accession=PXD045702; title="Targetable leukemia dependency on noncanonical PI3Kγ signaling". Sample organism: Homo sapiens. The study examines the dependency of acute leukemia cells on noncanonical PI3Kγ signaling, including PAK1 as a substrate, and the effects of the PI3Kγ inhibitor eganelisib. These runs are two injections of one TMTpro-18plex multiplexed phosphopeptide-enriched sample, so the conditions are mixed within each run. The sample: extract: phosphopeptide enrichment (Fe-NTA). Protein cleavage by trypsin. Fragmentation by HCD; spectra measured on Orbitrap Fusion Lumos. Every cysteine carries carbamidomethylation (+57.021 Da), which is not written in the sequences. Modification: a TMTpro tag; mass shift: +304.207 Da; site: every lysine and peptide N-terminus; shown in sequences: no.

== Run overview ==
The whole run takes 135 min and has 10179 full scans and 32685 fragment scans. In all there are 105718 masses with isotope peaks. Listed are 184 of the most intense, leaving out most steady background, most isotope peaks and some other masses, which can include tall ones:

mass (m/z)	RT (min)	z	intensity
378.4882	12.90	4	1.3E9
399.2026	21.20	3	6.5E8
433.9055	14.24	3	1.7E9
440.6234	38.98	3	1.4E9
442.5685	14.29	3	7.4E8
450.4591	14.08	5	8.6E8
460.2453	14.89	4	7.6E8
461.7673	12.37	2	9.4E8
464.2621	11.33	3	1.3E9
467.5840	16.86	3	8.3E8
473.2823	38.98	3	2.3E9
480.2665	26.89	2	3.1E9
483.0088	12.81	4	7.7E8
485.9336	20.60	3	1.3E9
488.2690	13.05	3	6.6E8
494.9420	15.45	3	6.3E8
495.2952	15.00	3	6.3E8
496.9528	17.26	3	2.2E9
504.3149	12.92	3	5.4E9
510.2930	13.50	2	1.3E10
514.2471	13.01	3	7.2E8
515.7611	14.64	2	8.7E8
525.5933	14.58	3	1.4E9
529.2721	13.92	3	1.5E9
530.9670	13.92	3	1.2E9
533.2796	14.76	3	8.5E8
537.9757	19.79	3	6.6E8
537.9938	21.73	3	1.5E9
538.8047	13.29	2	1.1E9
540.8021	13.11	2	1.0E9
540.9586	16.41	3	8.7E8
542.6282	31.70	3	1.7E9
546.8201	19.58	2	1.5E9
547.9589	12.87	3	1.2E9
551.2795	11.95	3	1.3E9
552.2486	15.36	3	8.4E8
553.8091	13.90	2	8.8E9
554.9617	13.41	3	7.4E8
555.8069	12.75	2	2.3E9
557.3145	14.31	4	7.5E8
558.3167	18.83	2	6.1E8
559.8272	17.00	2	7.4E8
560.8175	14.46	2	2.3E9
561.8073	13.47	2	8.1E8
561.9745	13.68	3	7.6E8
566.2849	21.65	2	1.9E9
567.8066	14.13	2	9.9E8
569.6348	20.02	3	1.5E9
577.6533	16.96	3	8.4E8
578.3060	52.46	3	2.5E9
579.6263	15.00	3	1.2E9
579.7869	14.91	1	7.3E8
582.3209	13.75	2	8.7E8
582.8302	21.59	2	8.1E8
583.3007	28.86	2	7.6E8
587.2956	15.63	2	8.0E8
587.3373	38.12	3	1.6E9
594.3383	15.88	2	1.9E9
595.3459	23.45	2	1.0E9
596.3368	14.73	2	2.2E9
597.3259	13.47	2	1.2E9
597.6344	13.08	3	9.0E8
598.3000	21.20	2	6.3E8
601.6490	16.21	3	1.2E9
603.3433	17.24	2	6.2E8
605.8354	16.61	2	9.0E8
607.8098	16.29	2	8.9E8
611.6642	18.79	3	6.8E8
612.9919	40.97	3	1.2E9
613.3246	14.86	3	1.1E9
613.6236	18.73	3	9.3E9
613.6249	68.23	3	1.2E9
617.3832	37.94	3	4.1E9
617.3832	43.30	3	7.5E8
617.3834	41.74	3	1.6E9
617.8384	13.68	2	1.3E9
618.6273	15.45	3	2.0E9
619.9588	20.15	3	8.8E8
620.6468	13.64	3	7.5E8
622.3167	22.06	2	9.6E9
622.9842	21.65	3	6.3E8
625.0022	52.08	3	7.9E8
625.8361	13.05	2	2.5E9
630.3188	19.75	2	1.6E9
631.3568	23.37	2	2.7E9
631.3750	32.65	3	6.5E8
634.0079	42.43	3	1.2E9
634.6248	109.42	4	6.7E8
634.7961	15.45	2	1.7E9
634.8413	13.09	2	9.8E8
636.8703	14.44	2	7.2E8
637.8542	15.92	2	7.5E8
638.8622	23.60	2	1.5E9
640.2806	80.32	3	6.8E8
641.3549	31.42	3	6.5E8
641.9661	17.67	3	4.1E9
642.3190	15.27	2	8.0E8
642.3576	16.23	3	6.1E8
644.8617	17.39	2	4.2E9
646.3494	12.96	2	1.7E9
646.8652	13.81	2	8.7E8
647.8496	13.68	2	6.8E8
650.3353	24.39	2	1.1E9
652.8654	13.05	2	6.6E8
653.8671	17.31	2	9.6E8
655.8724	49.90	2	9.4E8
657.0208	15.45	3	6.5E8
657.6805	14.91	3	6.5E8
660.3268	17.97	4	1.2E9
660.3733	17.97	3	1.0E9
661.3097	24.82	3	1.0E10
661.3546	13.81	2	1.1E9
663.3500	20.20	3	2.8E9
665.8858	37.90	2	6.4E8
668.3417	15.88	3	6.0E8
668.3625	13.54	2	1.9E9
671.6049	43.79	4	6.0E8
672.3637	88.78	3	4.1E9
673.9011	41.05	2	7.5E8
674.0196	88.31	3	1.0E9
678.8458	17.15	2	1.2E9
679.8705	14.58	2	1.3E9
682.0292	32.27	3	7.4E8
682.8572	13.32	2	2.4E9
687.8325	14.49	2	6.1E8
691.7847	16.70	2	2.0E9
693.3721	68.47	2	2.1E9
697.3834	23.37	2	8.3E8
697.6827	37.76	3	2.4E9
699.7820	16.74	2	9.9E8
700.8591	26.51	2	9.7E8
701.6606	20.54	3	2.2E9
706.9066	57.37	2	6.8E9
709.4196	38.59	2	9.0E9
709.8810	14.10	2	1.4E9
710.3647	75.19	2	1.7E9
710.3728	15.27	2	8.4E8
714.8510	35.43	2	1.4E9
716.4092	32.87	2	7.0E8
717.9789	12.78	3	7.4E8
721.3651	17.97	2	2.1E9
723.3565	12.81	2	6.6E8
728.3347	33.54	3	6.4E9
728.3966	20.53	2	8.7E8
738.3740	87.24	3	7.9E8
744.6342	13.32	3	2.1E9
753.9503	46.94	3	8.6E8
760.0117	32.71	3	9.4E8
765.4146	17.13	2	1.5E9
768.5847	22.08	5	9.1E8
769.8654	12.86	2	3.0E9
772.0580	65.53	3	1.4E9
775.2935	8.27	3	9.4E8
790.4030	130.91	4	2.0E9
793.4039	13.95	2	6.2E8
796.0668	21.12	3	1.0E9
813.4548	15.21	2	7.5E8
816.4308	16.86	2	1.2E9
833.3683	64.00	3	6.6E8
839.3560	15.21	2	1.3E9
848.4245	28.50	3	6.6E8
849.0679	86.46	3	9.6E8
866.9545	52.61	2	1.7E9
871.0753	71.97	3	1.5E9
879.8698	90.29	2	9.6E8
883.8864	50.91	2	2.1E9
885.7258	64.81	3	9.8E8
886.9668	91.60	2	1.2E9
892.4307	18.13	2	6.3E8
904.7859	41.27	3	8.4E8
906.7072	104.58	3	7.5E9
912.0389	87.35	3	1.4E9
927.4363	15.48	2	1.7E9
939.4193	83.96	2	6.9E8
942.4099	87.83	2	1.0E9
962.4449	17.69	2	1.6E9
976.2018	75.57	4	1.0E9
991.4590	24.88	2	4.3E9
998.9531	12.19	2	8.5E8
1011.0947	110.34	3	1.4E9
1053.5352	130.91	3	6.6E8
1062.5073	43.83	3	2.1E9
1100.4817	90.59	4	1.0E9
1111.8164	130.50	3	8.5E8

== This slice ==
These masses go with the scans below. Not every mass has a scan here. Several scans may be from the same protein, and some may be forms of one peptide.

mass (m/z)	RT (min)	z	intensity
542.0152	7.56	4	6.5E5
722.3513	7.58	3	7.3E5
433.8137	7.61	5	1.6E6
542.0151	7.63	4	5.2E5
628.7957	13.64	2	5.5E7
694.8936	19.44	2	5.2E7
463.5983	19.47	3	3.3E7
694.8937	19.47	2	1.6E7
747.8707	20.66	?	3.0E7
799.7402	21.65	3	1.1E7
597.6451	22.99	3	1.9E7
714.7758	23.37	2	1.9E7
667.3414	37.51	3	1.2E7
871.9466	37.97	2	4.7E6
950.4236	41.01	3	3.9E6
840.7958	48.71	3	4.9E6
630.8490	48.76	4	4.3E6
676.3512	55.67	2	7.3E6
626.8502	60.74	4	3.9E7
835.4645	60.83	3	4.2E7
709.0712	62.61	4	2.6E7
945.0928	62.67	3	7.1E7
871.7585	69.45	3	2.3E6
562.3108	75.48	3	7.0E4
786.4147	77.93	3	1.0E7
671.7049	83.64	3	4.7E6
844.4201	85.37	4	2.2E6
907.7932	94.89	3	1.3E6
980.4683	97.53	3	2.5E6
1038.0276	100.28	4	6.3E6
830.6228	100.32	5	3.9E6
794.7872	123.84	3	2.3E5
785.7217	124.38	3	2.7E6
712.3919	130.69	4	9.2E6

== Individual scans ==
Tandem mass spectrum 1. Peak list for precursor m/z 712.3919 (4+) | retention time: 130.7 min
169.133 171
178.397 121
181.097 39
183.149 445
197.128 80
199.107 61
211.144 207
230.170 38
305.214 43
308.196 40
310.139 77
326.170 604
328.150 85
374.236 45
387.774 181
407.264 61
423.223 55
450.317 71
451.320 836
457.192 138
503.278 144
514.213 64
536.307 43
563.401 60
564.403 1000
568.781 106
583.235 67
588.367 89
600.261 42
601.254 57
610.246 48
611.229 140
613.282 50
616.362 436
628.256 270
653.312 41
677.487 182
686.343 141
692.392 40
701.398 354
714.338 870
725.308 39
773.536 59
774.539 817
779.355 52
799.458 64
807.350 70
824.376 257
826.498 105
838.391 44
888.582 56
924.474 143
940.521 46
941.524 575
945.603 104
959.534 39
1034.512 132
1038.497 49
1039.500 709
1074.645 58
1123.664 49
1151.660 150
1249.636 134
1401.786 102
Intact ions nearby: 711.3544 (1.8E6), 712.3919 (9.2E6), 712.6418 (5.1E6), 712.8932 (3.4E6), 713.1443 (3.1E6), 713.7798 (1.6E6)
Peak assignments: y1 +K (451.320) | y2 +L (564.403) | y3 +L (677.487) | y4 +P (774.539) | y4++ (387.774) | y5 +N (888.582) | y6 +G (945.603) | y7 +E (1074.645) | y10 +PTE (1401.786) | y10++ (701.398) | y12++ +PV (799.458) | b2 +S(ph)E (601.254) | b3 +L (714.338) | b5 +PL (924.474) | b6 +D (1039.500) | b8 +PL (1249.636) | y10-H2O++ (692.392) | b2-H3PO4 (503.278) | b3-H3PO4 (616.362) | b5-H3PO4 (826.498) | b6-H3PO4 (941.524) | b8-H3PO4 (1151.660) | a3 (686.343) | int(PV-CO) (169.133) | int(PT-H2O) (181.097) | int(LP-CO) (183.149) | int(PV) (197.128) | int(PT) (199.107) | int(LP) (211.144) | int(PLP) (308.196) | int(PTE-H2O) (310.139) | int(PLD) (326.170) | int(PTE) (328.150) | int(PLPV) (407.264) | int(PLDP) (423.223) | int(PTEE) (457.192) | int(PTEEG) (514.213) | int(PLDPL) (536.307) | int(PTEEGN) (628.256) | int(PVPTEE) (653.312) | tag ion (305.214)
ID: S(ph)ELPLDPLPVPTEEGNPLLK (confidence 99%)
Protein: Neutral amino acid transporter B(0) (SLC1A5, Q15758)

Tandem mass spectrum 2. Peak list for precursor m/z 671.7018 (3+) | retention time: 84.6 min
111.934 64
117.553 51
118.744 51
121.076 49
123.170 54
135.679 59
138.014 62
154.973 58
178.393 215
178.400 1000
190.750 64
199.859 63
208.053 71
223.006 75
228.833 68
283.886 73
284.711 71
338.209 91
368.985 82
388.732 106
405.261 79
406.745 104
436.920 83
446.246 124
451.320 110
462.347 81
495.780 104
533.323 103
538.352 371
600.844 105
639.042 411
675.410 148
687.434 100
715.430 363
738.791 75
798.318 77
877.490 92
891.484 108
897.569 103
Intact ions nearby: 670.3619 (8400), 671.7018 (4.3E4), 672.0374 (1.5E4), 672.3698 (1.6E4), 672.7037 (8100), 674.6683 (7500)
Peak assignments: y1 +K (451.320) | y2 +S (538.352) | y3 +H (675.410) | y3++ (338.209) | y4++ +T (388.732) | y5 +D (891.484) | y5++ (446.246) | y6++ +V (495.780) | y8++ +PL (600.844) | b2 +LD (533.323) | b4-H3PO4 (715.430) | precursor-H3PO4+++ (639.042)
ID: LDS(ph)LPLVDTHSK (confidence 99%)
Protein: Vimentin (VIM, P08670)

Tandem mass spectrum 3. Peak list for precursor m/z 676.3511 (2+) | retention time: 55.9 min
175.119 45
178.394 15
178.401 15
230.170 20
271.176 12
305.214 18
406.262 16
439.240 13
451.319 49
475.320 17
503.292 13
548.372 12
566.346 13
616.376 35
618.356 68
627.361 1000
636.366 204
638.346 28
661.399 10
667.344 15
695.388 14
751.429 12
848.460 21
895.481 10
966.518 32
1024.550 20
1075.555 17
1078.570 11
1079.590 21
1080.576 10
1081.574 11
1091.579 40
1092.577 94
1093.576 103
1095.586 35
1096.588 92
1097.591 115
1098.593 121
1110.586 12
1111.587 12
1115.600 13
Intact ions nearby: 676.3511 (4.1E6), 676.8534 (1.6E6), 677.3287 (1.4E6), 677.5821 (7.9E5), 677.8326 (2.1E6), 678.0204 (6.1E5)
Peak assignments: y1 +R (175.119) | y5 (503.292) | y6 +L (616.376) | b1 +T (406.262) | y2-NH3 (271.176) | y8-H3PO4 (848.460) | b3-H3PO4 (638.346) | b4-H3PO4 (751.429) | b6-H3PO4 (895.481) | b7-H3PO4 (966.518) | b8-H3PO4 (1079.590) | precursor-H3PO4++ (627.361) | precursor-H2O++ (667.344) | tag ion (305.214)
ID: TYS(ph)LGSALR (confidence 95%)
Protein: Vimentin (VIM, P08670)

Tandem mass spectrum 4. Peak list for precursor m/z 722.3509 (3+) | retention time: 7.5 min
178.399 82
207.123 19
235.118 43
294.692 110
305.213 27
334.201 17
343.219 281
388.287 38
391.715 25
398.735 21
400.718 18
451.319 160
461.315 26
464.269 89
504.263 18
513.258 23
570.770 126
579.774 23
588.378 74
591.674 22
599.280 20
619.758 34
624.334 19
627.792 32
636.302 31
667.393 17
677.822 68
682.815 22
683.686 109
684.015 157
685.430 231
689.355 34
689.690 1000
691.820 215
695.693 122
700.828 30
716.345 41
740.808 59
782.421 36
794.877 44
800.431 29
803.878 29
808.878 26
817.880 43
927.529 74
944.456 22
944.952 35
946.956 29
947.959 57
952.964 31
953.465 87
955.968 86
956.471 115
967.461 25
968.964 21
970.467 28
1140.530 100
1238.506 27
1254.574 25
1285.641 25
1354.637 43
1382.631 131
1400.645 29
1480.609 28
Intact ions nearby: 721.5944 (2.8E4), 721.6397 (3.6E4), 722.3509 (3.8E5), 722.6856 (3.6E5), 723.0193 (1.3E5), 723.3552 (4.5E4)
Peak assignments: y1 +K (451.319) | y2 +H (588.378) | y2++ (294.692) | y3 +P (685.430) | y3++ (343.219) | y6 +GGQ (927.529) | y6++ (464.269) | y9 +END (1285.641) | b1 +R (461.315) | b7 (1238.506) | b7++ (619.758) | b10 +GGQ (1480.609) | b10++ (740.808) | y4-NH3++ (398.735) | y12-H3PO4++ (803.878) | b3-H3PO4 (667.393) | b3-H3PO4++ (334.201) | b4-H3PO4 (782.421) | b4-H3PO4++ (391.715) | b6-H3PO4++ (513.258) | b7-H3PO4 (1140.530) | b7-H3PO4++ (570.770) | b8-H3PO4++ (599.280) | b9-H3PO4 (1254.574) | b9-H3PO4++ (627.792) | b10-H3PO4 (1382.631) | b10-H3PO4++ (691.820) | b12-H3PO4++ (808.878) | precursor-H3PO4+++ (689.690) | precursor-H2O+++ (716.345) | int(PH-CO) (207.123) | int(PH) (235.118) | tag ion (305.213)
ID: RHS(ph)DENDGGQPHK (confidence 99%)
Protein: Nuclear cap-binding protein subunit 1 (NCBP1, Q09161)

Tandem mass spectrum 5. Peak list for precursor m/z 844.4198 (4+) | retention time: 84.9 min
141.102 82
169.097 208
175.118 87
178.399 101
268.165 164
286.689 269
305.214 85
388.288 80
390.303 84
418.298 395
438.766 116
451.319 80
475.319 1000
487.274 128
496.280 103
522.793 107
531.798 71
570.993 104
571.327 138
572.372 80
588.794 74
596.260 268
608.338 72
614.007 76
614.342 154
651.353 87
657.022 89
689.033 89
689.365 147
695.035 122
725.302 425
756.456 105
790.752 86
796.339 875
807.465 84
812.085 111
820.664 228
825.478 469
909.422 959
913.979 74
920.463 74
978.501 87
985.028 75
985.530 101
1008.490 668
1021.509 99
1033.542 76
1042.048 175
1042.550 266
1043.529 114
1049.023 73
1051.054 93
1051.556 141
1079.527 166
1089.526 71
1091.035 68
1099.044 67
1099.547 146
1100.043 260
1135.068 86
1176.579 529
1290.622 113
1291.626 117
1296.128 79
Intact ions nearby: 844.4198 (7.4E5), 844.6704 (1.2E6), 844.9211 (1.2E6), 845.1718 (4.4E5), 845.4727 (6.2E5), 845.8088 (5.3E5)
Peak assignments: y1 +R (175.118) | y4 +NCF (596.260) | y5 +E (725.302) | y6 +A (796.339) | y7 +L (909.422) | y8 +V (1008.490) | y9 +A (1079.527) | y10 +P (1176.579) | y10++ (588.794) | y11 +N (1290.622) | y16++ (1099.044) | b1 +I (418.298) | b2 +G (475.319) | b3 +P (572.372) | b5 +PS (756.456) | b12++ (913.979) | b13++ +E (978.501) | b15++ +EN (1100.043) | b6-H3PO4 (825.478) | b8-H2O (1089.526) | b15-H3PO4++ (1051.054) | b15-H2O++ (1091.035) | a1 (390.303) | int(PA-CO) (141.102) | int(PA) (169.097) | int(PAV) (268.165) | tag ion (305.214) | b15-H3PO4++ isotope (1051.556) | y16++ isotope (1099.547) | y11 isotope (1291.626)
ID: IGPPSS(ph)PSATDKEENPAVLAENCFR (confidence 95%)
Protein: Protein EFR3 homolog A (EFR3A, Q14156)

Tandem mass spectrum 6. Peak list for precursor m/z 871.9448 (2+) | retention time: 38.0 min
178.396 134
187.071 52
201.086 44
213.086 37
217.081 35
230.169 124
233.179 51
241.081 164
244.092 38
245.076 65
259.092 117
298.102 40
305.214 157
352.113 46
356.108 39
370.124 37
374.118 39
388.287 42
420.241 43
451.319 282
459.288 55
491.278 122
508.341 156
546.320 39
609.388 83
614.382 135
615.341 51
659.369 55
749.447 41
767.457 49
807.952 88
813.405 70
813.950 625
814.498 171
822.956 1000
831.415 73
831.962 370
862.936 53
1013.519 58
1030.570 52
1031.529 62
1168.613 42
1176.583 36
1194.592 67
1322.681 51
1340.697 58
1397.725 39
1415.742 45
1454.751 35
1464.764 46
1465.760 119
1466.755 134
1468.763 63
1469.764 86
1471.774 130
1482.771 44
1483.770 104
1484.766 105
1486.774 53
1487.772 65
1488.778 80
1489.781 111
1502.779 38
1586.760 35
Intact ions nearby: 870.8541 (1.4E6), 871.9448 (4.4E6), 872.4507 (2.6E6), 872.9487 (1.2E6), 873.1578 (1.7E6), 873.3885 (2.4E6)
Peak assignments: y1 +K (451.319) | y2 +Y (614.382) | y4 +SL (814.498) | y6 +TD (1030.570) | b2 +PG (459.288) | b3 +S (546.320) | b4-H3PO4 (615.341) | b6-H3PO4 (831.415) | b8-H3PO4 (1031.529) | b9-H3PO4 (1194.592) | precursor-H3PO4++ (822.956) | precursor-H2O++ (862.936) | tag ion (305.214)
ID: PGSS(ph)TDSLYK (confidence 95%)
Protein: Transmembrane protein 131 (TMEM131, Q92545)

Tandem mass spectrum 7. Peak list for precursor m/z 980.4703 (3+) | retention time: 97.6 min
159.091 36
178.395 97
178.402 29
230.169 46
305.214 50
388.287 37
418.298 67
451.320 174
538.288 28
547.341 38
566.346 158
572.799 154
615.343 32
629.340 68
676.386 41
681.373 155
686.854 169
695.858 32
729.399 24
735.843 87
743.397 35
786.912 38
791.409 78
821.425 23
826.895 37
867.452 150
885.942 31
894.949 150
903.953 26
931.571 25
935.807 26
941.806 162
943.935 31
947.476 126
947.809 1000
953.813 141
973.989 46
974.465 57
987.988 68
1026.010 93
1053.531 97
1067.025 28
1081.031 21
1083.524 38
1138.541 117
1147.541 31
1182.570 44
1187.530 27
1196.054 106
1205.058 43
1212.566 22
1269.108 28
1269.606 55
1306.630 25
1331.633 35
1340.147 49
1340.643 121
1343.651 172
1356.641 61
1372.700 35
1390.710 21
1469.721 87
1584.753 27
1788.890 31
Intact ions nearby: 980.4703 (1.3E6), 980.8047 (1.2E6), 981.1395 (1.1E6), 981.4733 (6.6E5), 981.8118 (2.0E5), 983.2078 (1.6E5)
Peak assignments: y1 +K (451.320) | y2 +D (566.346) | y3 +D (681.373) | y4 +W (867.452) | y5 +W (1053.531) | y6 +E (1182.570) | y7 +S (1269.606) | y8 +S (1356.641) | y9 +L (1469.721) | y10 +D (1584.753) | b1 +L (418.298) | b2 +E (547.341) | b3 +E (676.386) | b4 +D (791.409) | b6++ +RQ (538.288) | b9++ +S(ph)LD (735.843) | b13++ (943.935) | b16++ +WWD (1187.530) | y14-H3PO4++ (1026.010) | y15-H3PO4++ (1083.524) | y17-H3PO4++ (1212.566) | b7-H3PO4++ (572.799) | b8-H3PO4++ (629.340) | b9-H3PO4 (1372.700) | b9-H3PO4++ (686.854) | b10-H3PO4++ (743.397) | b11-H3PO4++ (786.912) | b11-H2O++ (826.895) | b13-H3PO4 (1788.890) | b13-H3PO4++ (894.949) | b14-H3PO4++ (987.988) | b15-H3PO4++ (1081.031) | b16-H3PO4++ (1138.541) | b17-H3PO4++ (1196.054) | precursor-H3PO4+++ (947.809) | precursor-H2O+++ (974.465) | Imm-W (159.091) | tag ion (305.214)
ID: LEEDRQS(ph)LDLSSEWWDDK (confidence 99%)
Protein: Breast cancer metastasis-suppressor 1 (BRMS1, Q9HCU9)

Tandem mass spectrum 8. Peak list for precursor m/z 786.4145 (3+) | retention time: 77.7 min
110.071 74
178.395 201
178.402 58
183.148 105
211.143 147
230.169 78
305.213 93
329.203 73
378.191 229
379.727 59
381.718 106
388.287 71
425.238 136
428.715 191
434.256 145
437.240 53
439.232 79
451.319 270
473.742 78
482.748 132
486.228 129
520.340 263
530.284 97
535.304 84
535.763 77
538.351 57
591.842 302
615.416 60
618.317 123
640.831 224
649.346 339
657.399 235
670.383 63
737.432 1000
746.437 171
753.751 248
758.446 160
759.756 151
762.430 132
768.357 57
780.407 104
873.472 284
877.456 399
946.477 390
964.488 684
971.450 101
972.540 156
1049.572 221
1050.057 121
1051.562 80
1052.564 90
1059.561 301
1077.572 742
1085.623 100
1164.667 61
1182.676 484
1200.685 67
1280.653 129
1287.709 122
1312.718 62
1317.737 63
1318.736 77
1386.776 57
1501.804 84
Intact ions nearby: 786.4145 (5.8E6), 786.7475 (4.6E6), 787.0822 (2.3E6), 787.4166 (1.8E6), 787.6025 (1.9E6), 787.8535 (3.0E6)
Peak assignments: y1 +K (451.319) | y2 +S(ph) (618.317) | y3++ +H (378.191) | y4++ +T (428.715) | y5 +D (971.450) | y5++ (486.228) | y6++ +V (535.763) | y8 +PL (1280.653) | y8++ (640.831) | b1 +E (434.256) | b2 +T (535.304) | b3 +N (649.346) | b4 +L (762.430) | b5 +D (877.456) | b6 +S (964.488) | b7 +L (1077.572) | b9 +PL (1287.709) | b10 +V (1386.776) | b11 +D (1501.804) | y2-H3PO4 (520.340) | y3-H3PO4 (657.399) | y3-H3PO4++ (329.203) | y4-H3PO4 (758.446) | y4-H3PO4++ (379.727) | y5-H3PO4 (873.472) | y5-H3PO4++ (437.240) | y6-H3PO4 (972.540) | y7-H3PO4 (1085.623) | y8-H3PO4 (1182.676) | y8-H3PO4++ (591.842) | b6-H2O (946.477) | b7-H2O (1059.561) | a7 (1049.572) | precursor-H3PO4+++ (753.751) | precursor-H2O+++ (780.407) | int(LP-CO) (183.148) | int(LP) (211.143) | int(PLVD) (425.238) | Imm-H (110.071) | tag ion (305.213)
ID: ETNLDSLPLVDTHS(ph)K (confidence 99%)
Protein: Vimentin (VIM, P08670)

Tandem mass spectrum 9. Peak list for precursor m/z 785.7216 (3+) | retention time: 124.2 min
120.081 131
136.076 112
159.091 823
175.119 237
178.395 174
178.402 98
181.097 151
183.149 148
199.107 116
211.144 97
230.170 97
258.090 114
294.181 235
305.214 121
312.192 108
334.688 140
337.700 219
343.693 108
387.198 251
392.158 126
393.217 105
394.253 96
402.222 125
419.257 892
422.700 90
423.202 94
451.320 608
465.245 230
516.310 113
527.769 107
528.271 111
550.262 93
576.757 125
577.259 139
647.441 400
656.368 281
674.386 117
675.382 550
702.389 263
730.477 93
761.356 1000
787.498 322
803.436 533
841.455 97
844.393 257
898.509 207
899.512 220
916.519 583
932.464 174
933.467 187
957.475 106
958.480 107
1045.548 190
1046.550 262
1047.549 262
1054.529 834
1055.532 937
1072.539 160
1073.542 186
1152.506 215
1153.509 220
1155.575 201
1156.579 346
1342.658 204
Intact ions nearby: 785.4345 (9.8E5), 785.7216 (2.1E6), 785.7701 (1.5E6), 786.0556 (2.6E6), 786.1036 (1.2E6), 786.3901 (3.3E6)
Peak assignments: y1 +R (175.119) | y3 +PD (387.198) | y4 +Y (550.262) | y6 +PN (761.356) | y9 +PLT(ph) (1152.506) | y9++ (576.757) | b1 +N (419.257) | b2 +P (516.310) | b3 +W (702.389) | b4 +T (803.436) | b5 +L (916.519) | y7-H3PO4 (844.393) | y7-H3PO4++ (422.700) | y8-H3PO4 (957.475) | y9-H3PO4 (1054.529) | y9-H3PO4++ (527.769) | y10-H3PO4 (1155.575) | b5-H2O (898.509) | int(TP-H2O) (181.097) | int(PL-CO) (183.149) | int(TP) (199.107) | int(PL) (211.144) | int(TPL-H2O) (294.181) | int(TPL) (312.192) | int(PLT(ph)) (392.158) | Imm-Y (136.076) | Imm-W (159.091) | tag ion (305.214) | y7-H3PO4++ isotope (423.202) | y9-H3PO4++ isotope (528.271) | y9++ isotope (577.259) | b5-H2O isotope (899.512) | y8-H3PO4 isotope (958.480) | y9-H3PO4 isotope (1055.532) | y9 isotope (1153.509)
ID: NPWTLWTPLT(ph)PNYPDR (confidence 99%)
Protein: Zinc finger protein 296 (ZNF296, Q8WUU4)

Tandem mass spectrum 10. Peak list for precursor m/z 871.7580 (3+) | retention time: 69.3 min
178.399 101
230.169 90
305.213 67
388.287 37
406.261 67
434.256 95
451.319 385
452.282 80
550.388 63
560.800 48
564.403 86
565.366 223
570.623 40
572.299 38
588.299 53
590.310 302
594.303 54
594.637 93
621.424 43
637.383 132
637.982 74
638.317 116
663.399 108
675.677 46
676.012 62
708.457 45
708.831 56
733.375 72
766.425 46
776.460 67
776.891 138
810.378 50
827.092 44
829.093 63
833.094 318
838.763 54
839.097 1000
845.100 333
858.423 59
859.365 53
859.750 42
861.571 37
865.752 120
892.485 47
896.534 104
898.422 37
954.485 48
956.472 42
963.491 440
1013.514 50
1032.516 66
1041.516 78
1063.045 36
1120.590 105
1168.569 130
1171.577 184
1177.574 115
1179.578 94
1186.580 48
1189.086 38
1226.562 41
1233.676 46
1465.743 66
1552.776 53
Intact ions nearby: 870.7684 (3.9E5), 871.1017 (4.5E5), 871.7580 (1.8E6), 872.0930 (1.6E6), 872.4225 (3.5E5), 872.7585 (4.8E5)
Peak assignments: y1 +K (451.319) | y3 +GE (637.383) | y4 +E (766.425) | b1 +F (452.282) | b2 +L (565.366) | b4 +PN (776.460) | b7 +SQE (1120.590) | b8 +L (1233.676) | precursor-H3PO4+++ (839.097) | precursor-H2O+++ (865.752) | tag ion (305.213)
ID: FLPNSQELGN(deam)T(ph)SSSEGEK (confidence 60%) / FLPNSQELGNTS(ph)SSEGEK at M+1 (confidence 5%) / FLPNSQELGNTSS(ph)SEGEK at M+1 (confidence 5%) / FLPNSQELGNTSSS(ph)EGEK at M+1 (confidence 5%)
Protein: Transmembrane protein 131 (TMEM131, Q92545), if the peptide is right

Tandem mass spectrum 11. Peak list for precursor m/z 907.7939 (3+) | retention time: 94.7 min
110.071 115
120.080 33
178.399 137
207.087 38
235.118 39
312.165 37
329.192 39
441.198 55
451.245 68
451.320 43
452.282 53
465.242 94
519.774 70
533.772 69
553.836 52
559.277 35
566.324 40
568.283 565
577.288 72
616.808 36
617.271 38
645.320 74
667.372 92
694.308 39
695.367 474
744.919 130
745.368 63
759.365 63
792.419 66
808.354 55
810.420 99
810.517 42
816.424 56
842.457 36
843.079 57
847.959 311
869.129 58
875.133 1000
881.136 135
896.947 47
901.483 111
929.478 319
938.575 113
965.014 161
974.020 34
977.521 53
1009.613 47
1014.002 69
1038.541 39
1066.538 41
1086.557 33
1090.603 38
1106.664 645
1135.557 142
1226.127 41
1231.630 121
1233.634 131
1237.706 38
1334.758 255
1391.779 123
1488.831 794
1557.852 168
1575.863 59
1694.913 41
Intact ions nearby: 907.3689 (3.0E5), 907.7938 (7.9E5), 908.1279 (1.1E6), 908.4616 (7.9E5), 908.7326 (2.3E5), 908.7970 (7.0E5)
Peak assignments: y3 +GPR (329.192) | y8 (810.517) | y10 +GA (938.575) | y11 +A (1009.613) | y12 +P (1106.664) | y12++ (553.836) | y13 +M (1237.706) | y14 +P (1334.758) | y15 +G (1391.779) | y16 +P (1488.831) | y16++ (744.919) | y18++ +HS(ph) (896.947) | y20++ +PH (1014.002) | b1 +F (452.282) | b3 +GG (566.324) | b4 +E (695.367) | b5 +P (792.419) | b6 +H (929.478) | b6++ (465.242) | b7 +H (1066.538) | b7++ (533.772) | b8++ +S(ph) (617.271) | b10++ +PG (694.308) | b12++ +PM (808.354) | y3-NH3 (312.165) | y17-H3PO4 (1557.852) | y18-H3PO4 (1694.913) | y18-H3PO4++ (847.959) | y20-H3PO4++ (965.014) | y23-H3PO4++ (1086.557) | b8-H3PO4++ (568.283) | b9-H3PO4++ (616.808) | b10-H3PO4++ (645.320) | b12-H3PO4++ (759.365) | a4 (667.372) | a6 (901.483) | a7 (1038.541) | precursor-H3PO4+++ (875.133) | int(PH) (235.118) | Imm-H (110.071) | Imm-F (120.080)
ID: FGGEPHHS(ph)PGPMPAGAALLALGPR (confidence 99%)
Protein: Zinc finger protein 296 (ZNF296, Q8WUU4)

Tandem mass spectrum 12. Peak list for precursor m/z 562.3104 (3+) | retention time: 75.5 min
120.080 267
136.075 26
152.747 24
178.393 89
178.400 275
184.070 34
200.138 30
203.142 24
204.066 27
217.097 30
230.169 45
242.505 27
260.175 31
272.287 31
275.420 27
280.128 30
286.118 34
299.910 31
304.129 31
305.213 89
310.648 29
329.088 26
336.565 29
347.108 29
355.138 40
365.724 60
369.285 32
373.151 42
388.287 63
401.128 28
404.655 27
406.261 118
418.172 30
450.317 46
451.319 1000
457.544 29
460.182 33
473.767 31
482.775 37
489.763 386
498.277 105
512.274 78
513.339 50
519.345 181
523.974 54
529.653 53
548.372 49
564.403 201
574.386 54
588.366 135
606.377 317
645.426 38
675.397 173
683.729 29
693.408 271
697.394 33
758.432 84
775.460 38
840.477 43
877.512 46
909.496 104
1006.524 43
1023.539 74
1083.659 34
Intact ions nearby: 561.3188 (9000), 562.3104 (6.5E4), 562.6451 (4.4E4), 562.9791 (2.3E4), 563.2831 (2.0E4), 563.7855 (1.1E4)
Peak assignments: y1 +K (451.319) | y2 +L (564.403) | b1 +T (406.261) | b2 +L (519.345) | b3 +S (606.377) | b4 +S (693.408) | b5 +F (840.477) | b3-H2O (588.366) | b4-H2O (675.397) | b6-H3PO4 (909.496) | b7-H3PO4 (1023.539) | precursor-H3PO4+++ (529.653) | Imm-F (120.080) | tag ion (305.213)
ID: TLSSFS(ph)NLK (confidence 99%)
Protein: Zinc finger protein 296 (ZNF296, Q8WUU4)

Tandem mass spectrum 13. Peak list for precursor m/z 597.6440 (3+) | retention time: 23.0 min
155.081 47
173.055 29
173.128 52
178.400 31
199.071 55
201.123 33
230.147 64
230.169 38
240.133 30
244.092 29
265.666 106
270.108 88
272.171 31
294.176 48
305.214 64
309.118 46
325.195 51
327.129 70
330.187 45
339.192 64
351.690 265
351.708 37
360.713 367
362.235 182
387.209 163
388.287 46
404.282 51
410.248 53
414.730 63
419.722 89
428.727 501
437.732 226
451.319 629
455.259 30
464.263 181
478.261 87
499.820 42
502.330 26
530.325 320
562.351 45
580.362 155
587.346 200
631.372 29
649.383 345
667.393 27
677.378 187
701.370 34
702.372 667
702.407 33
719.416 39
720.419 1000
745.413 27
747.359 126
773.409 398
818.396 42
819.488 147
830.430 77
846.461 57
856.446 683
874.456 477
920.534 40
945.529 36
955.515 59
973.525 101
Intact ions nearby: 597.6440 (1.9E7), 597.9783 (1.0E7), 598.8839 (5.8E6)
Peak assignments: y1 +K (451.319) | y2 +E (580.362) | y3 +S(ph) (747.359) | y4 +A (818.396) | b1 +G (362.235) | b3 +PA (530.325) | b4 +G (587.346) | b5 +D (702.372) | b6 +A (773.409) | b7 +T (874.456) | b8 +V (973.525) | y2-H2O (562.351) | y3-H3PO4 (649.383) | y3-H3PO4++ (325.195) | y4-H3PO4 (720.419) | y4-H3PO4++ (360.713) | y5-H3PO4 (819.488) | y5-H3PO4++ (410.248) | y6-H3PO4 (920.534) | b7-H2O (856.446) | b8-H2O (955.515) | a3 (502.330) | a6 (745.413) | a7 (846.461) | a8 (945.529) | int(GD) (173.055) | int(TV-CO) (173.128) | int(TV) (201.123) | int(AGD) (244.092) | tag ion (305.214)
ID: GPAGDATVAS(ph)EK (confidence 99%)
Protein: Neutral amino acid transporter B(0) (SLC1A5, Q15758)

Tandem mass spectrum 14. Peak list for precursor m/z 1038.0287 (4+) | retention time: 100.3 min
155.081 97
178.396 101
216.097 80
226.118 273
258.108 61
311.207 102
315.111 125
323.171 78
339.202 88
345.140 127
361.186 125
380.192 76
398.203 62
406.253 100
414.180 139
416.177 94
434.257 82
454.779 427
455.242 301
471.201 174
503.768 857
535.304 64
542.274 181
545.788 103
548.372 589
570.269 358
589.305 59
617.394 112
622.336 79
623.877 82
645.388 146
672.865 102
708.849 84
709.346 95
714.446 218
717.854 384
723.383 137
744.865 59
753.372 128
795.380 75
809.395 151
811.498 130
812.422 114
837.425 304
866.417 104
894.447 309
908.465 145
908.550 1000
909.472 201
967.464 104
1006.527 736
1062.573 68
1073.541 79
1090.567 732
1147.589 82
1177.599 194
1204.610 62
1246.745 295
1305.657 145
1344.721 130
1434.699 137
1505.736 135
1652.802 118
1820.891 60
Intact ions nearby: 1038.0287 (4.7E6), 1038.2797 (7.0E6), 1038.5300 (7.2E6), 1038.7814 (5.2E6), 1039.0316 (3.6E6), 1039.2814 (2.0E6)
Peak assignments: y2 +PK (548.372) | y4 +PS(ph) (812.422) | y5 +P (909.472) | y5++ (455.242) | y6 +P (1006.527) | y6++ (503.768) | y10 (1344.721) | y10++ (672.865) | b1 +E (434.257) | b2 +T (535.304) | b3 +S (622.336) | b4 +T (723.383) | b5 +N (837.425) | b6 +G (894.447) | b8 +PV (1090.567) | b9 +S (1177.599) | b10 +Q (1305.657) | b11 +E (1434.699) | b12 +A (1505.736) | b13 +F (1652.802) | y3-H3PO4 (617.394) | y4-H3PO4 (714.446) | y4-NH3++ (398.203) | y5-H3PO4 (811.498) | y5-H3PO4++ (406.253) | y6-H3PO4 (908.550) | y6-H3PO4++ (454.779) | y10-H3PO4 (1246.745) | y10-H3PO4++ (623.877) | y21-NH3++ (1147.589) | b8-NH3 (1073.541) | b15-H2O (1820.891) | a8 (1062.573) | int(GP) (155.081) | int(TN) (216.097) | int(GPA) (226.118) | int(QE) (258.108) | int(PGC) (315.111) | int(PGAL) (339.202) | int(SQE) (345.140) | int(PGCV) (414.180) | int(SQEA) (416.177) | int(PGCVG) (471.201) | int(PGCVGV) (570.269)
ID: ETSTNGPVSQEAFSVTGPAAPGCVGVPGALPPPS(ph)PK (confidence 99%)
Protein: E3 ubiquitin-protein ligase ZNF598 (ZNF598, Q86UK7)

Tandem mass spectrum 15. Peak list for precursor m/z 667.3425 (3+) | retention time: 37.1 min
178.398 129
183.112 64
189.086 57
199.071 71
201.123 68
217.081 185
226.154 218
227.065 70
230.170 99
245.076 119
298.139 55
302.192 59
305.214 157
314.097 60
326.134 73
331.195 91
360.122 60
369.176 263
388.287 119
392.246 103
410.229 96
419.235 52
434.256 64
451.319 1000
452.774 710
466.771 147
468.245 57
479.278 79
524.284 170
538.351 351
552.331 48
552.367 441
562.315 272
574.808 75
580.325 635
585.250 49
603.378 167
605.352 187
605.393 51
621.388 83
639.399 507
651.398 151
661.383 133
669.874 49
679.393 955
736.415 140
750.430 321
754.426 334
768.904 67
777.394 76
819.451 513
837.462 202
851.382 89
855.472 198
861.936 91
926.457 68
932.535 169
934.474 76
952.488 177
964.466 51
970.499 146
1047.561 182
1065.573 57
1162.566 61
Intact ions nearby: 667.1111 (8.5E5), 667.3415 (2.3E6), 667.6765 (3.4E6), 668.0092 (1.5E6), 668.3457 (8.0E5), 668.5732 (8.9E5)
Peak assignments: y1 +K (451.319) | y2 +T (552.367) | y3 +S (639.399) | y4 +D (754.426) | y5 +T (855.472) | y6 +D (970.499) | b1 +S (392.246) | b2 +S (479.278) | b3 +T (580.325) | b4 +V (679.393) | b5 +A (750.430) | y3-H2O (621.388) | y4-H2O (736.415) | y5-H2O (837.462) | y5-H2O++ (419.235) | y6-H2O (952.488) | y7-H2O (1065.573) | b3-H2O (562.315) | b4-H2O (661.383) | b6-H3PO4 (819.451) | b7-H3PO4 (932.535) | b8-H3PO4 (1047.561) | a3 (552.331) | a4 (651.398) | int(TV-H2O) (183.112) | int(ST) (189.086) | int(DT-H2O) (199.071) | int(TV) (201.123) | int(DT) (217.081) | tag ion (305.214)
ID: SSTVAS(ph)LDTDSTK (confidence 99%)
Protein: Integrin beta-1-binding protein 1 (ITGB1BP1, O14713)

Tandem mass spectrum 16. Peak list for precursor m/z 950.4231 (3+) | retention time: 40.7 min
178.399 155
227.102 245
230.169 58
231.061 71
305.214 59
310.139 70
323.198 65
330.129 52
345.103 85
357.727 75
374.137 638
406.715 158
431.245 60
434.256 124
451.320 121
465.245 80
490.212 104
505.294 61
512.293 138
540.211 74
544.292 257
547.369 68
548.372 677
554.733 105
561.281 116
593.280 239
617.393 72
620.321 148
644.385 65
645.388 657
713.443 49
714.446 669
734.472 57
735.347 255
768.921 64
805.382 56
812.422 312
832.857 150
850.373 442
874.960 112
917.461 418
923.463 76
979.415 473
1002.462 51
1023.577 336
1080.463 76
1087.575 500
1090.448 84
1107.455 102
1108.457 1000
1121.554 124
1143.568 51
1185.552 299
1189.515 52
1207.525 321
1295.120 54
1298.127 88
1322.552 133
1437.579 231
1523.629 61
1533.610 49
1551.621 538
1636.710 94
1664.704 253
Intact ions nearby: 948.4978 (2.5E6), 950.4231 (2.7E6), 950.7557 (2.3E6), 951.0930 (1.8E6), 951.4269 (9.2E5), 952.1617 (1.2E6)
Peak assignments: y1 +K (451.320) | y2 +P (548.372) | y4 +PS(ph) (812.422) | y4++ (406.715) | y7 +PEM(ox) (1185.552) | y7++ (593.280) | b1 +E (434.256) | b2 +A (505.294) | b3 +D (620.321) | b4 +D (735.347) | b5 +D (850.373) | b6 +E (979.415) | b7 +E (1108.457) | b8 +V (1207.525) | b9 +D (1322.552) | b10 +D (1437.579) | b11 +N (1551.621) | b12 +I (1664.704) | y3-H3PO4 (617.393) | y4-H3PO4 (714.446) | y4-H3PO4++ (357.727) | y5-H3PO4++ (431.245) | y7-H3PO4 (1087.575) | y7-CH4SO (1121.554) | y7-H3PO4++ (544.292) | y7-CH4SO++ (561.281) | b7-H2O (1090.448) | b8-H2O (1189.515) | b11-H2O (1533.610) | a7 (1080.463) | a11 (1523.629) | a12 (1636.710) | int(PE) (227.102) | int(DD) (231.061) | int(VDD) (330.129) | int(DDN) (345.103) | int(PEM(ox)) (374.137) | tag ion (305.214)
ID: EADDDEEVDDNIPEM(ox)PS(ph)PK (confidence 99%)
Protein: DNA (cytosine-5)-methyltransferase 1 (DNMT1, P26358)

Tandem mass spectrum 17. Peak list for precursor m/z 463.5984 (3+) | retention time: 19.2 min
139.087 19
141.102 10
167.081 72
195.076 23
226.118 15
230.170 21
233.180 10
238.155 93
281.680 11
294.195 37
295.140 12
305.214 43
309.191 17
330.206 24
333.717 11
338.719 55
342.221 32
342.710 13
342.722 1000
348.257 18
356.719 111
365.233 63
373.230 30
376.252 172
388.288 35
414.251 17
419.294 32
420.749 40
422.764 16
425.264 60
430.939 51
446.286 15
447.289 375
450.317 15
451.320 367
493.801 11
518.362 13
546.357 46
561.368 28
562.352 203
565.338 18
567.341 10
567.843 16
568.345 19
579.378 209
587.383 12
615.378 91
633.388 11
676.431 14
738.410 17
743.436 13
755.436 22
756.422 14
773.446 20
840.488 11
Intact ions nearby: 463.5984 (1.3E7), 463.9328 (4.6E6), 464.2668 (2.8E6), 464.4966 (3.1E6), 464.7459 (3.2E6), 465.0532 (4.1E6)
Peak assignments: y1 +K (451.320) | y2 +Q (579.378) | y3 +P (676.431) | y3++ (338.719) | b1 +A (376.252) | b2 +A (447.289) | b3 +V (546.357) | y2-H2O (561.368) | y2-NH3 (562.352) | y2-NH3++ (281.680) | y3-NH3++ (330.206) | y4-H3PO4++ (373.230) | y5-H3PO4++ (422.764) | b4-H3PO4 (615.378) | b6-H3PO4 (840.488) | a1 (348.257) | a2 (419.294) | a3 (518.362) | precursor-H3PO4+++ (430.939) | int(PQ) (226.118) | tag ion (305.214)
ID: AAVS(ph)PQK (confidence 99%)
Protein: Breast cancer metastasis-suppressor 1 (BRMS1, Q9HCU9)

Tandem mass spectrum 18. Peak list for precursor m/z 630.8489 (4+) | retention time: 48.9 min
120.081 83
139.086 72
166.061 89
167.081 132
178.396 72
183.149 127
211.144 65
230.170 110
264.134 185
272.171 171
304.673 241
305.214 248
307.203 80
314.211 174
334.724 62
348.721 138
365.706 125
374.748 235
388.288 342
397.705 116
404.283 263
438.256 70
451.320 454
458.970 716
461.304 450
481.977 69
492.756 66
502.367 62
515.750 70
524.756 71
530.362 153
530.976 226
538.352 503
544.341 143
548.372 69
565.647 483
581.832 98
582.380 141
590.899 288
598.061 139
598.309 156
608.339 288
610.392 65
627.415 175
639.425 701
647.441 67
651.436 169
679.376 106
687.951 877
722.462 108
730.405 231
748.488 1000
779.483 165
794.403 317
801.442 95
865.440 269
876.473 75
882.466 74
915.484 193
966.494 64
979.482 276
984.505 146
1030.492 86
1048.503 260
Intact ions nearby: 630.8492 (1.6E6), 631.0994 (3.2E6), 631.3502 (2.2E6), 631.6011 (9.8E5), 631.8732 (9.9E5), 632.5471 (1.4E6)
Peak assignments: y1 +K (451.320) | y2 +S (538.352) | y3 +L (651.436) | y4 +P (748.488) | y4++ (374.748) | y5++ +K (590.899) | y6++ +P (639.425) | y7++ +P (687.951) | y7+++ (458.970) | b1 +V (404.283) | b2 +G (461.304) | b3 +M(ox) (608.339) | b4 +A (679.376) | b5 +D (794.403) | b6 +A (865.440) | b7 +N (979.482) | y5-NH3++ (582.380) | y8-H3PO4++ (722.462) | y9-H3PO4++ (779.483) | b3-CH4SO (544.341) | b5-CH4SO (730.405) | b6-CH4SO (801.442) | b7-CH4SO (915.484) | b8-H3PO4 (1048.503) | int(PL-CO) (183.149) | int(PL) (211.144) | int(PK-CO) (502.367) | int(PK) (530.362) | int(PPK) (627.415) | tag ion (305.214)
ID: VGM(ox)ADANS(ph)PPKPLSK (confidence 99%)
Protein: DNA (cytosine-5)-methyltransferase 1 (DNMT1, P26358)

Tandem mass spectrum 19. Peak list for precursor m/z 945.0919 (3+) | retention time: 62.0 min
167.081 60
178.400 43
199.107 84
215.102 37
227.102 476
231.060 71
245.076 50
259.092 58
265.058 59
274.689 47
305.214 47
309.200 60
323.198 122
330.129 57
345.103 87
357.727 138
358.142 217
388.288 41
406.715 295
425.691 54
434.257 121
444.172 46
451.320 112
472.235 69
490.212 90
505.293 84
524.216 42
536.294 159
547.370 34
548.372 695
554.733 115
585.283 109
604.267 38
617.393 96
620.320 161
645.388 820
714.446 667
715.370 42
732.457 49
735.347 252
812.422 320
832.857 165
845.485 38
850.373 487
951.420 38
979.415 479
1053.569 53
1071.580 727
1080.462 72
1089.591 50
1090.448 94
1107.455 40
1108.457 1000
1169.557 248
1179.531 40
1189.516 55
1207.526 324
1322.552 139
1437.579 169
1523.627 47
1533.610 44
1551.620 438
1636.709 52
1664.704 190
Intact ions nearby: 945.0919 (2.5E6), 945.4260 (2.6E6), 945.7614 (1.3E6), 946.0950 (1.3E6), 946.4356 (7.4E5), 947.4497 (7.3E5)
Compared with scan 16, the neutral mass is about 15.99 Da lighter. Recurring here: scan 16's b9, b10, b11, b12, y1, y2, y4 and y4++. Shifted by that mass, divided by the ion's charge: scan 16's y7 to 1169.557, y7++ to 585.283.
Peak assignments: y1 +K (451.320) | y2 +P (548.372) | y2++ (274.689) | y3 +S(ph) (715.370) | y4 +P (812.422) | y4++ (406.715) | y5++ +M (472.235) | y7 +PE (1169.557) | y7++ (585.283) | b1 +E (434.257) | b2 +A (505.293) | b3 +D (620.320) | b4 +D (735.347) | b5 +D (850.373) | b6 +E (979.415) | b7 +E (1108.457) | b8 +V (1207.526) | b9 +D (1322.552) | b10 +D (1437.579) | b11 +N (1551.620) | b12 +I (1664.704) | y3-H3PO4 (617.393) | y3-H3PO4++ (309.200) | y4-H3PO4 (714.446) | y4-H3PO4++ (357.727) | y5-H3PO4 (845.485) | y7-H3PO4 (1071.580) | y7-H3PO4++ (536.294) | b7-H2O (1090.448) | b8-H2O (1189.516) | b11-H2O (1533.610) | a6 (951.420) | a7 (1080.462) | a8 (1179.531) | a11 (1523.627) | a12 (1636.709) | int(PE-CO) (199.107) | int(VD) (215.102) | int(PE) (227.102) | int(DD) (231.060) | int(DE) (245.076) | int(EE) (259.092) | int(PS(ph)) (265.058) | int(VDD) (330.129) | int(DDN) (345.103) | int(PEM) (358.142) | int(VDDN) (444.172) | tag ion (305.214)
ID: EADDDEEVDDNIPEMPS(ph)PK (confidence 99%)
Protein: DNA (cytosine-5)-methyltransferase 1 (DNMT1, P26358)

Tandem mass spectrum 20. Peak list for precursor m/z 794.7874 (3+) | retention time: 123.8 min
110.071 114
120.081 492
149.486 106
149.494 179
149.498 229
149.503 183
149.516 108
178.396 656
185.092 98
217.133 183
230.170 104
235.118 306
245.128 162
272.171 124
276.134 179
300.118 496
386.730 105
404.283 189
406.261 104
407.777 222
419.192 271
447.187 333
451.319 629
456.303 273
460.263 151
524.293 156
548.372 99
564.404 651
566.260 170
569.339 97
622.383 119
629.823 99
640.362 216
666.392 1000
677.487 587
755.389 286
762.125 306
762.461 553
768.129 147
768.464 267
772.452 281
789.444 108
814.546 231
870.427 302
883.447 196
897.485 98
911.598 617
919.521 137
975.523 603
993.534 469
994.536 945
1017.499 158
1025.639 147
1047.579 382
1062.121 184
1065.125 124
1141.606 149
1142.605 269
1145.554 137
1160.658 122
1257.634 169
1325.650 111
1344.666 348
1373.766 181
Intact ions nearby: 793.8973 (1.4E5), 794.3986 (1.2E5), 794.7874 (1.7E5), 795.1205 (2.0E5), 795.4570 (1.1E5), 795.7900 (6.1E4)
Peak assignments: y1 +K (451.319) | y2 +L (564.404) | y3 +L (677.487) | y4 +H (814.546) | y4++ (407.777) | y5 +P (911.598) | y5++ (456.303) | y6 +N (1025.639) | b1 +V (404.283) | b5 (870.427) | b6 +F (1017.499) | b7 +Q (1145.554) | b5-H3PO4 (772.452) | b6-H3PO4 (919.521) | b7-H3PO4 (1047.579) | b8-H3PO4 (1160.658) | b10-H3PO4 (1373.766) | precursor-H3PO4+++ (762.125) | Imm-H (110.071) | Imm-F (120.081) | precursor-H3PO4+++ isotope (762.461)
ID: VLS(ph)GEFQIVNPHLLK (confidence 99%)
Protein: Ribonucleoside-diphosphate reductase large subunit (RRM1, P23921)

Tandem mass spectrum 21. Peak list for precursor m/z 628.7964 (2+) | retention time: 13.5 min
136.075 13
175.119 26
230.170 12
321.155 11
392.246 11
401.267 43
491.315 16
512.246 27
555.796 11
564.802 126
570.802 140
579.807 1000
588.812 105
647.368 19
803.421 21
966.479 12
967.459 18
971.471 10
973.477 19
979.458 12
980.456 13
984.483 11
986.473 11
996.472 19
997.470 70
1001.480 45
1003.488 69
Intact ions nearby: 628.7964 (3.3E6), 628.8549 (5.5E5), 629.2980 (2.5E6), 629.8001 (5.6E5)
Peak assignments: y1 +R (175.119) | y4 +SSY (512.246) | b1 +S (392.246) | b2 +V (491.315) | y2-NH3 (321.155) | b4-H3PO4 (647.368) | b7-H3PO4 (984.483) | precursor-H3PO4++ (579.807) | Imm-Y (136.075)
ID: SVS(ph)SSSYR (confidence 50%) / SVSS(ph)SSYR (confidence 45%)
Protein: Vimentin (VIM, P08670)

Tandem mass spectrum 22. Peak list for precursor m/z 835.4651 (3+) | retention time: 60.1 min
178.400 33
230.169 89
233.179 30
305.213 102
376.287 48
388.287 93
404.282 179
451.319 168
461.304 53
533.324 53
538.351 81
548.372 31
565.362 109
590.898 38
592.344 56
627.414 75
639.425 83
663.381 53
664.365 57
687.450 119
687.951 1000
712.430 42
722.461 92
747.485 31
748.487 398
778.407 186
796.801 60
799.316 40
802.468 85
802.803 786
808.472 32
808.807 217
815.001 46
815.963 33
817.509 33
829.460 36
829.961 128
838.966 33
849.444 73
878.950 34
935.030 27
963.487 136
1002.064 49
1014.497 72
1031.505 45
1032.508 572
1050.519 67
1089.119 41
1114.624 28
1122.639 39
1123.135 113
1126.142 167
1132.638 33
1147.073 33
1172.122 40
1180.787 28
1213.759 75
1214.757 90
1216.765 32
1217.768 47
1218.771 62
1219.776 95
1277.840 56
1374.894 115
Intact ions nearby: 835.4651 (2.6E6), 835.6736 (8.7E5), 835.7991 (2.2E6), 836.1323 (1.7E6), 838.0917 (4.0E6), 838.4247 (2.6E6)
Against scan 18, the neutral mass is about 15.99 Da lighter. Recurring here: that scan's b1, b2, y1, y2, y4, y5++, y6++ and y7++. Moved by the same mass: scan 18's b3 to 592.344, b4 to 663.381, b5 to 778.407, b6 to 849.444, b7 to 963.487.
Peak assignments: y1 +K (451.319) | y2 +S (538.351) | y4 +PL (748.487) | y5 +K (1180.787) | y5++ (590.898) | y6 +P (1277.840) | y6++ (639.425) | y7 +P (1374.894) | y7++ (687.951) | b1 +V (404.282) | b2 +G (461.304) | b3 +M (592.344) | b4 +A (663.381) | b5 +D (778.407) | b6 +A (849.444) | b7 +N (963.487) | b11++ (878.950) | y8-H3PO4++ (722.461) | y10-H3PO4++ (815.001) | y14-H3PO4++ (1002.064) | b8-H3PO4 (1032.508) | b11-H3PO4++ (829.961) | b13-H3PO4++ (935.030) | a1 (376.287) | precursor-H3PO4+++ (802.803) | precursor-H2O+++ (829.460) | int(PPK) (627.414) | tag ion (305.213)
ID: VGMADANS(ph)PPKPLSK (confidence 99%)
Protein: DNA (cytosine-5)-methyltransferase 1 (DNMT1, P26358)

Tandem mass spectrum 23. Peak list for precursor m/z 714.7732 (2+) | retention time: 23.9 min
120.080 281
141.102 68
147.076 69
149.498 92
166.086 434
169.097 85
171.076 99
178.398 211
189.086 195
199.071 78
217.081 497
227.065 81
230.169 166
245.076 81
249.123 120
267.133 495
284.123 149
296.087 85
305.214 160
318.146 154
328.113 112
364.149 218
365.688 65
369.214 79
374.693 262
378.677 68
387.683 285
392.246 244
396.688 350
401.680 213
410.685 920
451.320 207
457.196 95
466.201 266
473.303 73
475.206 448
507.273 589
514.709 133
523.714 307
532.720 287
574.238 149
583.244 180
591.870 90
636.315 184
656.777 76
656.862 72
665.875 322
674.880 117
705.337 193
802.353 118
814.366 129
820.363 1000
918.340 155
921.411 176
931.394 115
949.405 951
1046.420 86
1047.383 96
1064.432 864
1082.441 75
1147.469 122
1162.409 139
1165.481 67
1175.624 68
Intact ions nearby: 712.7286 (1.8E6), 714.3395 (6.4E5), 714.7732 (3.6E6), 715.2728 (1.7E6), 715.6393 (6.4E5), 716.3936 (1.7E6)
Peak assignments: y1 +F (166.086) | y2 +T (267.133) | b1 +S (392.246) | b2 +D (507.273) | b3 +E (636.315) | b5 +S(ph)D (918.340) | b6 +E (1047.383) | b7 +D (1162.409) | y2-H2O (249.123) | y3-H2O (364.149) | b4-H3PO4 (705.337) | b5-H3PO4 (820.363) | b6-H3PO4 (949.405) | b7-H3PO4 (1064.432) | b8-H3PO4 (1165.481) | int(DT-CO) (189.086) | int(DT-H2O) (199.071) | int(DT) (217.081) | int(DE-H2O) (227.065) | int(DE) (245.076) | Imm-F (120.080) | tag ion (305.214)
ID: SDES(ph)DEDTF (confidence 99%)
Protein: UDP-sugar transporter protein SLC35A5 (SLC35A5, Q9BS91)

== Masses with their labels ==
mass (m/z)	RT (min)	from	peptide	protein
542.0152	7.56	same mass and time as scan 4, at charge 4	RHS(ph)DENDGGQPHK	NCBP1
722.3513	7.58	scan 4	RHS(ph)DENDGGQPHK	NCBP1
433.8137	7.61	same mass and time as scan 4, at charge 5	RHS(ph)DENDGGQPHK	NCBP1
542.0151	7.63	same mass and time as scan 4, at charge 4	RHS(ph)DENDGGQPHK	NCBP1
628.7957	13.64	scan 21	SVS(ph)SSSYR (site uncertain)	VIM
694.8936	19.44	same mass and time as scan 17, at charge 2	AAVS(ph)PQK	BRMS1
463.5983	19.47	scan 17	AAVS(ph)PQK	BRMS1
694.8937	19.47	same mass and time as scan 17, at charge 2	AAVS(ph)PQK	BRMS1
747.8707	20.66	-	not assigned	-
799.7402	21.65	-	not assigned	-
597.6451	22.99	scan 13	GPAGDATVAS(ph)EK	SLC1A5
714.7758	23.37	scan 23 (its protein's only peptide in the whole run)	SDES(ph)DEDTF	SLC35A5 (rests on one peptide)
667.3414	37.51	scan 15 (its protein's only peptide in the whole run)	SSTVAS(ph)LDTDSTK	ITGB1BP1 (rests on one peptide)
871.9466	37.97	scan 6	PGSS(ph)TDSLYK	TMEM131
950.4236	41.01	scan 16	EADDDEEVDDNIPEM(ox)PS(ph)PK	DNMT1
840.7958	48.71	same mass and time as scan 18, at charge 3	VGM(ox)ADANS(ph)PPKPLSK	DNMT1
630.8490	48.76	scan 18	VGM(ox)ADANS(ph)PPKPLSK	DNMT1
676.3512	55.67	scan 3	TYS(ph)LGSALR	VIM
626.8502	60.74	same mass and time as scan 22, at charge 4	VGMADANS(ph)PPKPLSK	DNMT1
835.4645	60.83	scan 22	VGMADANS(ph)PPKPLSK	DNMT1
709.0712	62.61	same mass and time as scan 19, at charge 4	EADDDEEVDDNIPEMPS(ph)PK	DNMT1
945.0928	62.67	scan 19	EADDDEEVDDNIPEMPS(ph)PK	DNMT1
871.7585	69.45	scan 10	FLPNSQELGN(deam)T(ph)SSSEGEK (uncertain)	TMEM131, if the peptide is right
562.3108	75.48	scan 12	TLSSFS(ph)NLK	ZNF296
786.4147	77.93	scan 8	ETNLDSLPLVDTHS(ph)K	VIM
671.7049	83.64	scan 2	LDS(ph)LPLVDTHSK	VIM
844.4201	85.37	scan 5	IGPPSS(ph)PSATDKEENPAVLAENCFR	EFR3A
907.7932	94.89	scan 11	FGGEPHHS(ph)PGPMPAGAALLALGPR	ZNF296
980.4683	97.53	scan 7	LEEDRQS(ph)LDLSSEWWDDK	BRMS1
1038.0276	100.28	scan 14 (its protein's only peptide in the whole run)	ETSTNGPVSQEAFSVTGPAAPGCVGVPGALPPPS(ph)PK	ZNF598 (rests on one peptide)
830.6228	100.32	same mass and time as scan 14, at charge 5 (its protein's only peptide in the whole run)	ETSTNGPVSQEAFSVTGPAAPGCVGVPGALPPPS(ph)PK	ZNF598 (rests on one peptide)
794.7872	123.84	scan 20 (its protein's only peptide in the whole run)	VLS(ph)GEFQIVNPHLLK	RRM1 (rests on one peptide)
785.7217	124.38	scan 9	NPWTLWTPLT(ph)PNYPDR	ZNF296
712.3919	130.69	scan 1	S(ph)ELPLDPLPVPTEEGNPLLK	SLC1A5

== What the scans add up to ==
- Scans 1 and 13: 2 peptides of Neutral amino acid transporter B(0) (SLC1A5, Q15758). These scans cover residues 503-522 and 526-537 of its 541 residues.
- Scans 2, 3, 8 and 21: 4 peptides of Vimentin (VIM, P08670). These scans cover residues 5-12, 37-45 and 425-439 of its 466 residues.
- Scans 7 and 17: 2 peptides of Breast cancer metastasis-suppressor 1 (BRMS1, Q9HCU9). These scans cover residues 167-184 and 234-240 of its 246 residues.
- Scans 9, 11 and 12: 3 peptides of Zinc finger protein 296 (ZNF296, Q8WUU4). These scans cover residues 62-101 and 239-247 of its 475 residues.
- Scans 16, 18, 19 and 22: 2 peptides of DNA (cytosine-5)-methyltransferase 1 (DNMT1, P26358). These scans cover residues 120-134 and 698-716 of its 1616 residues.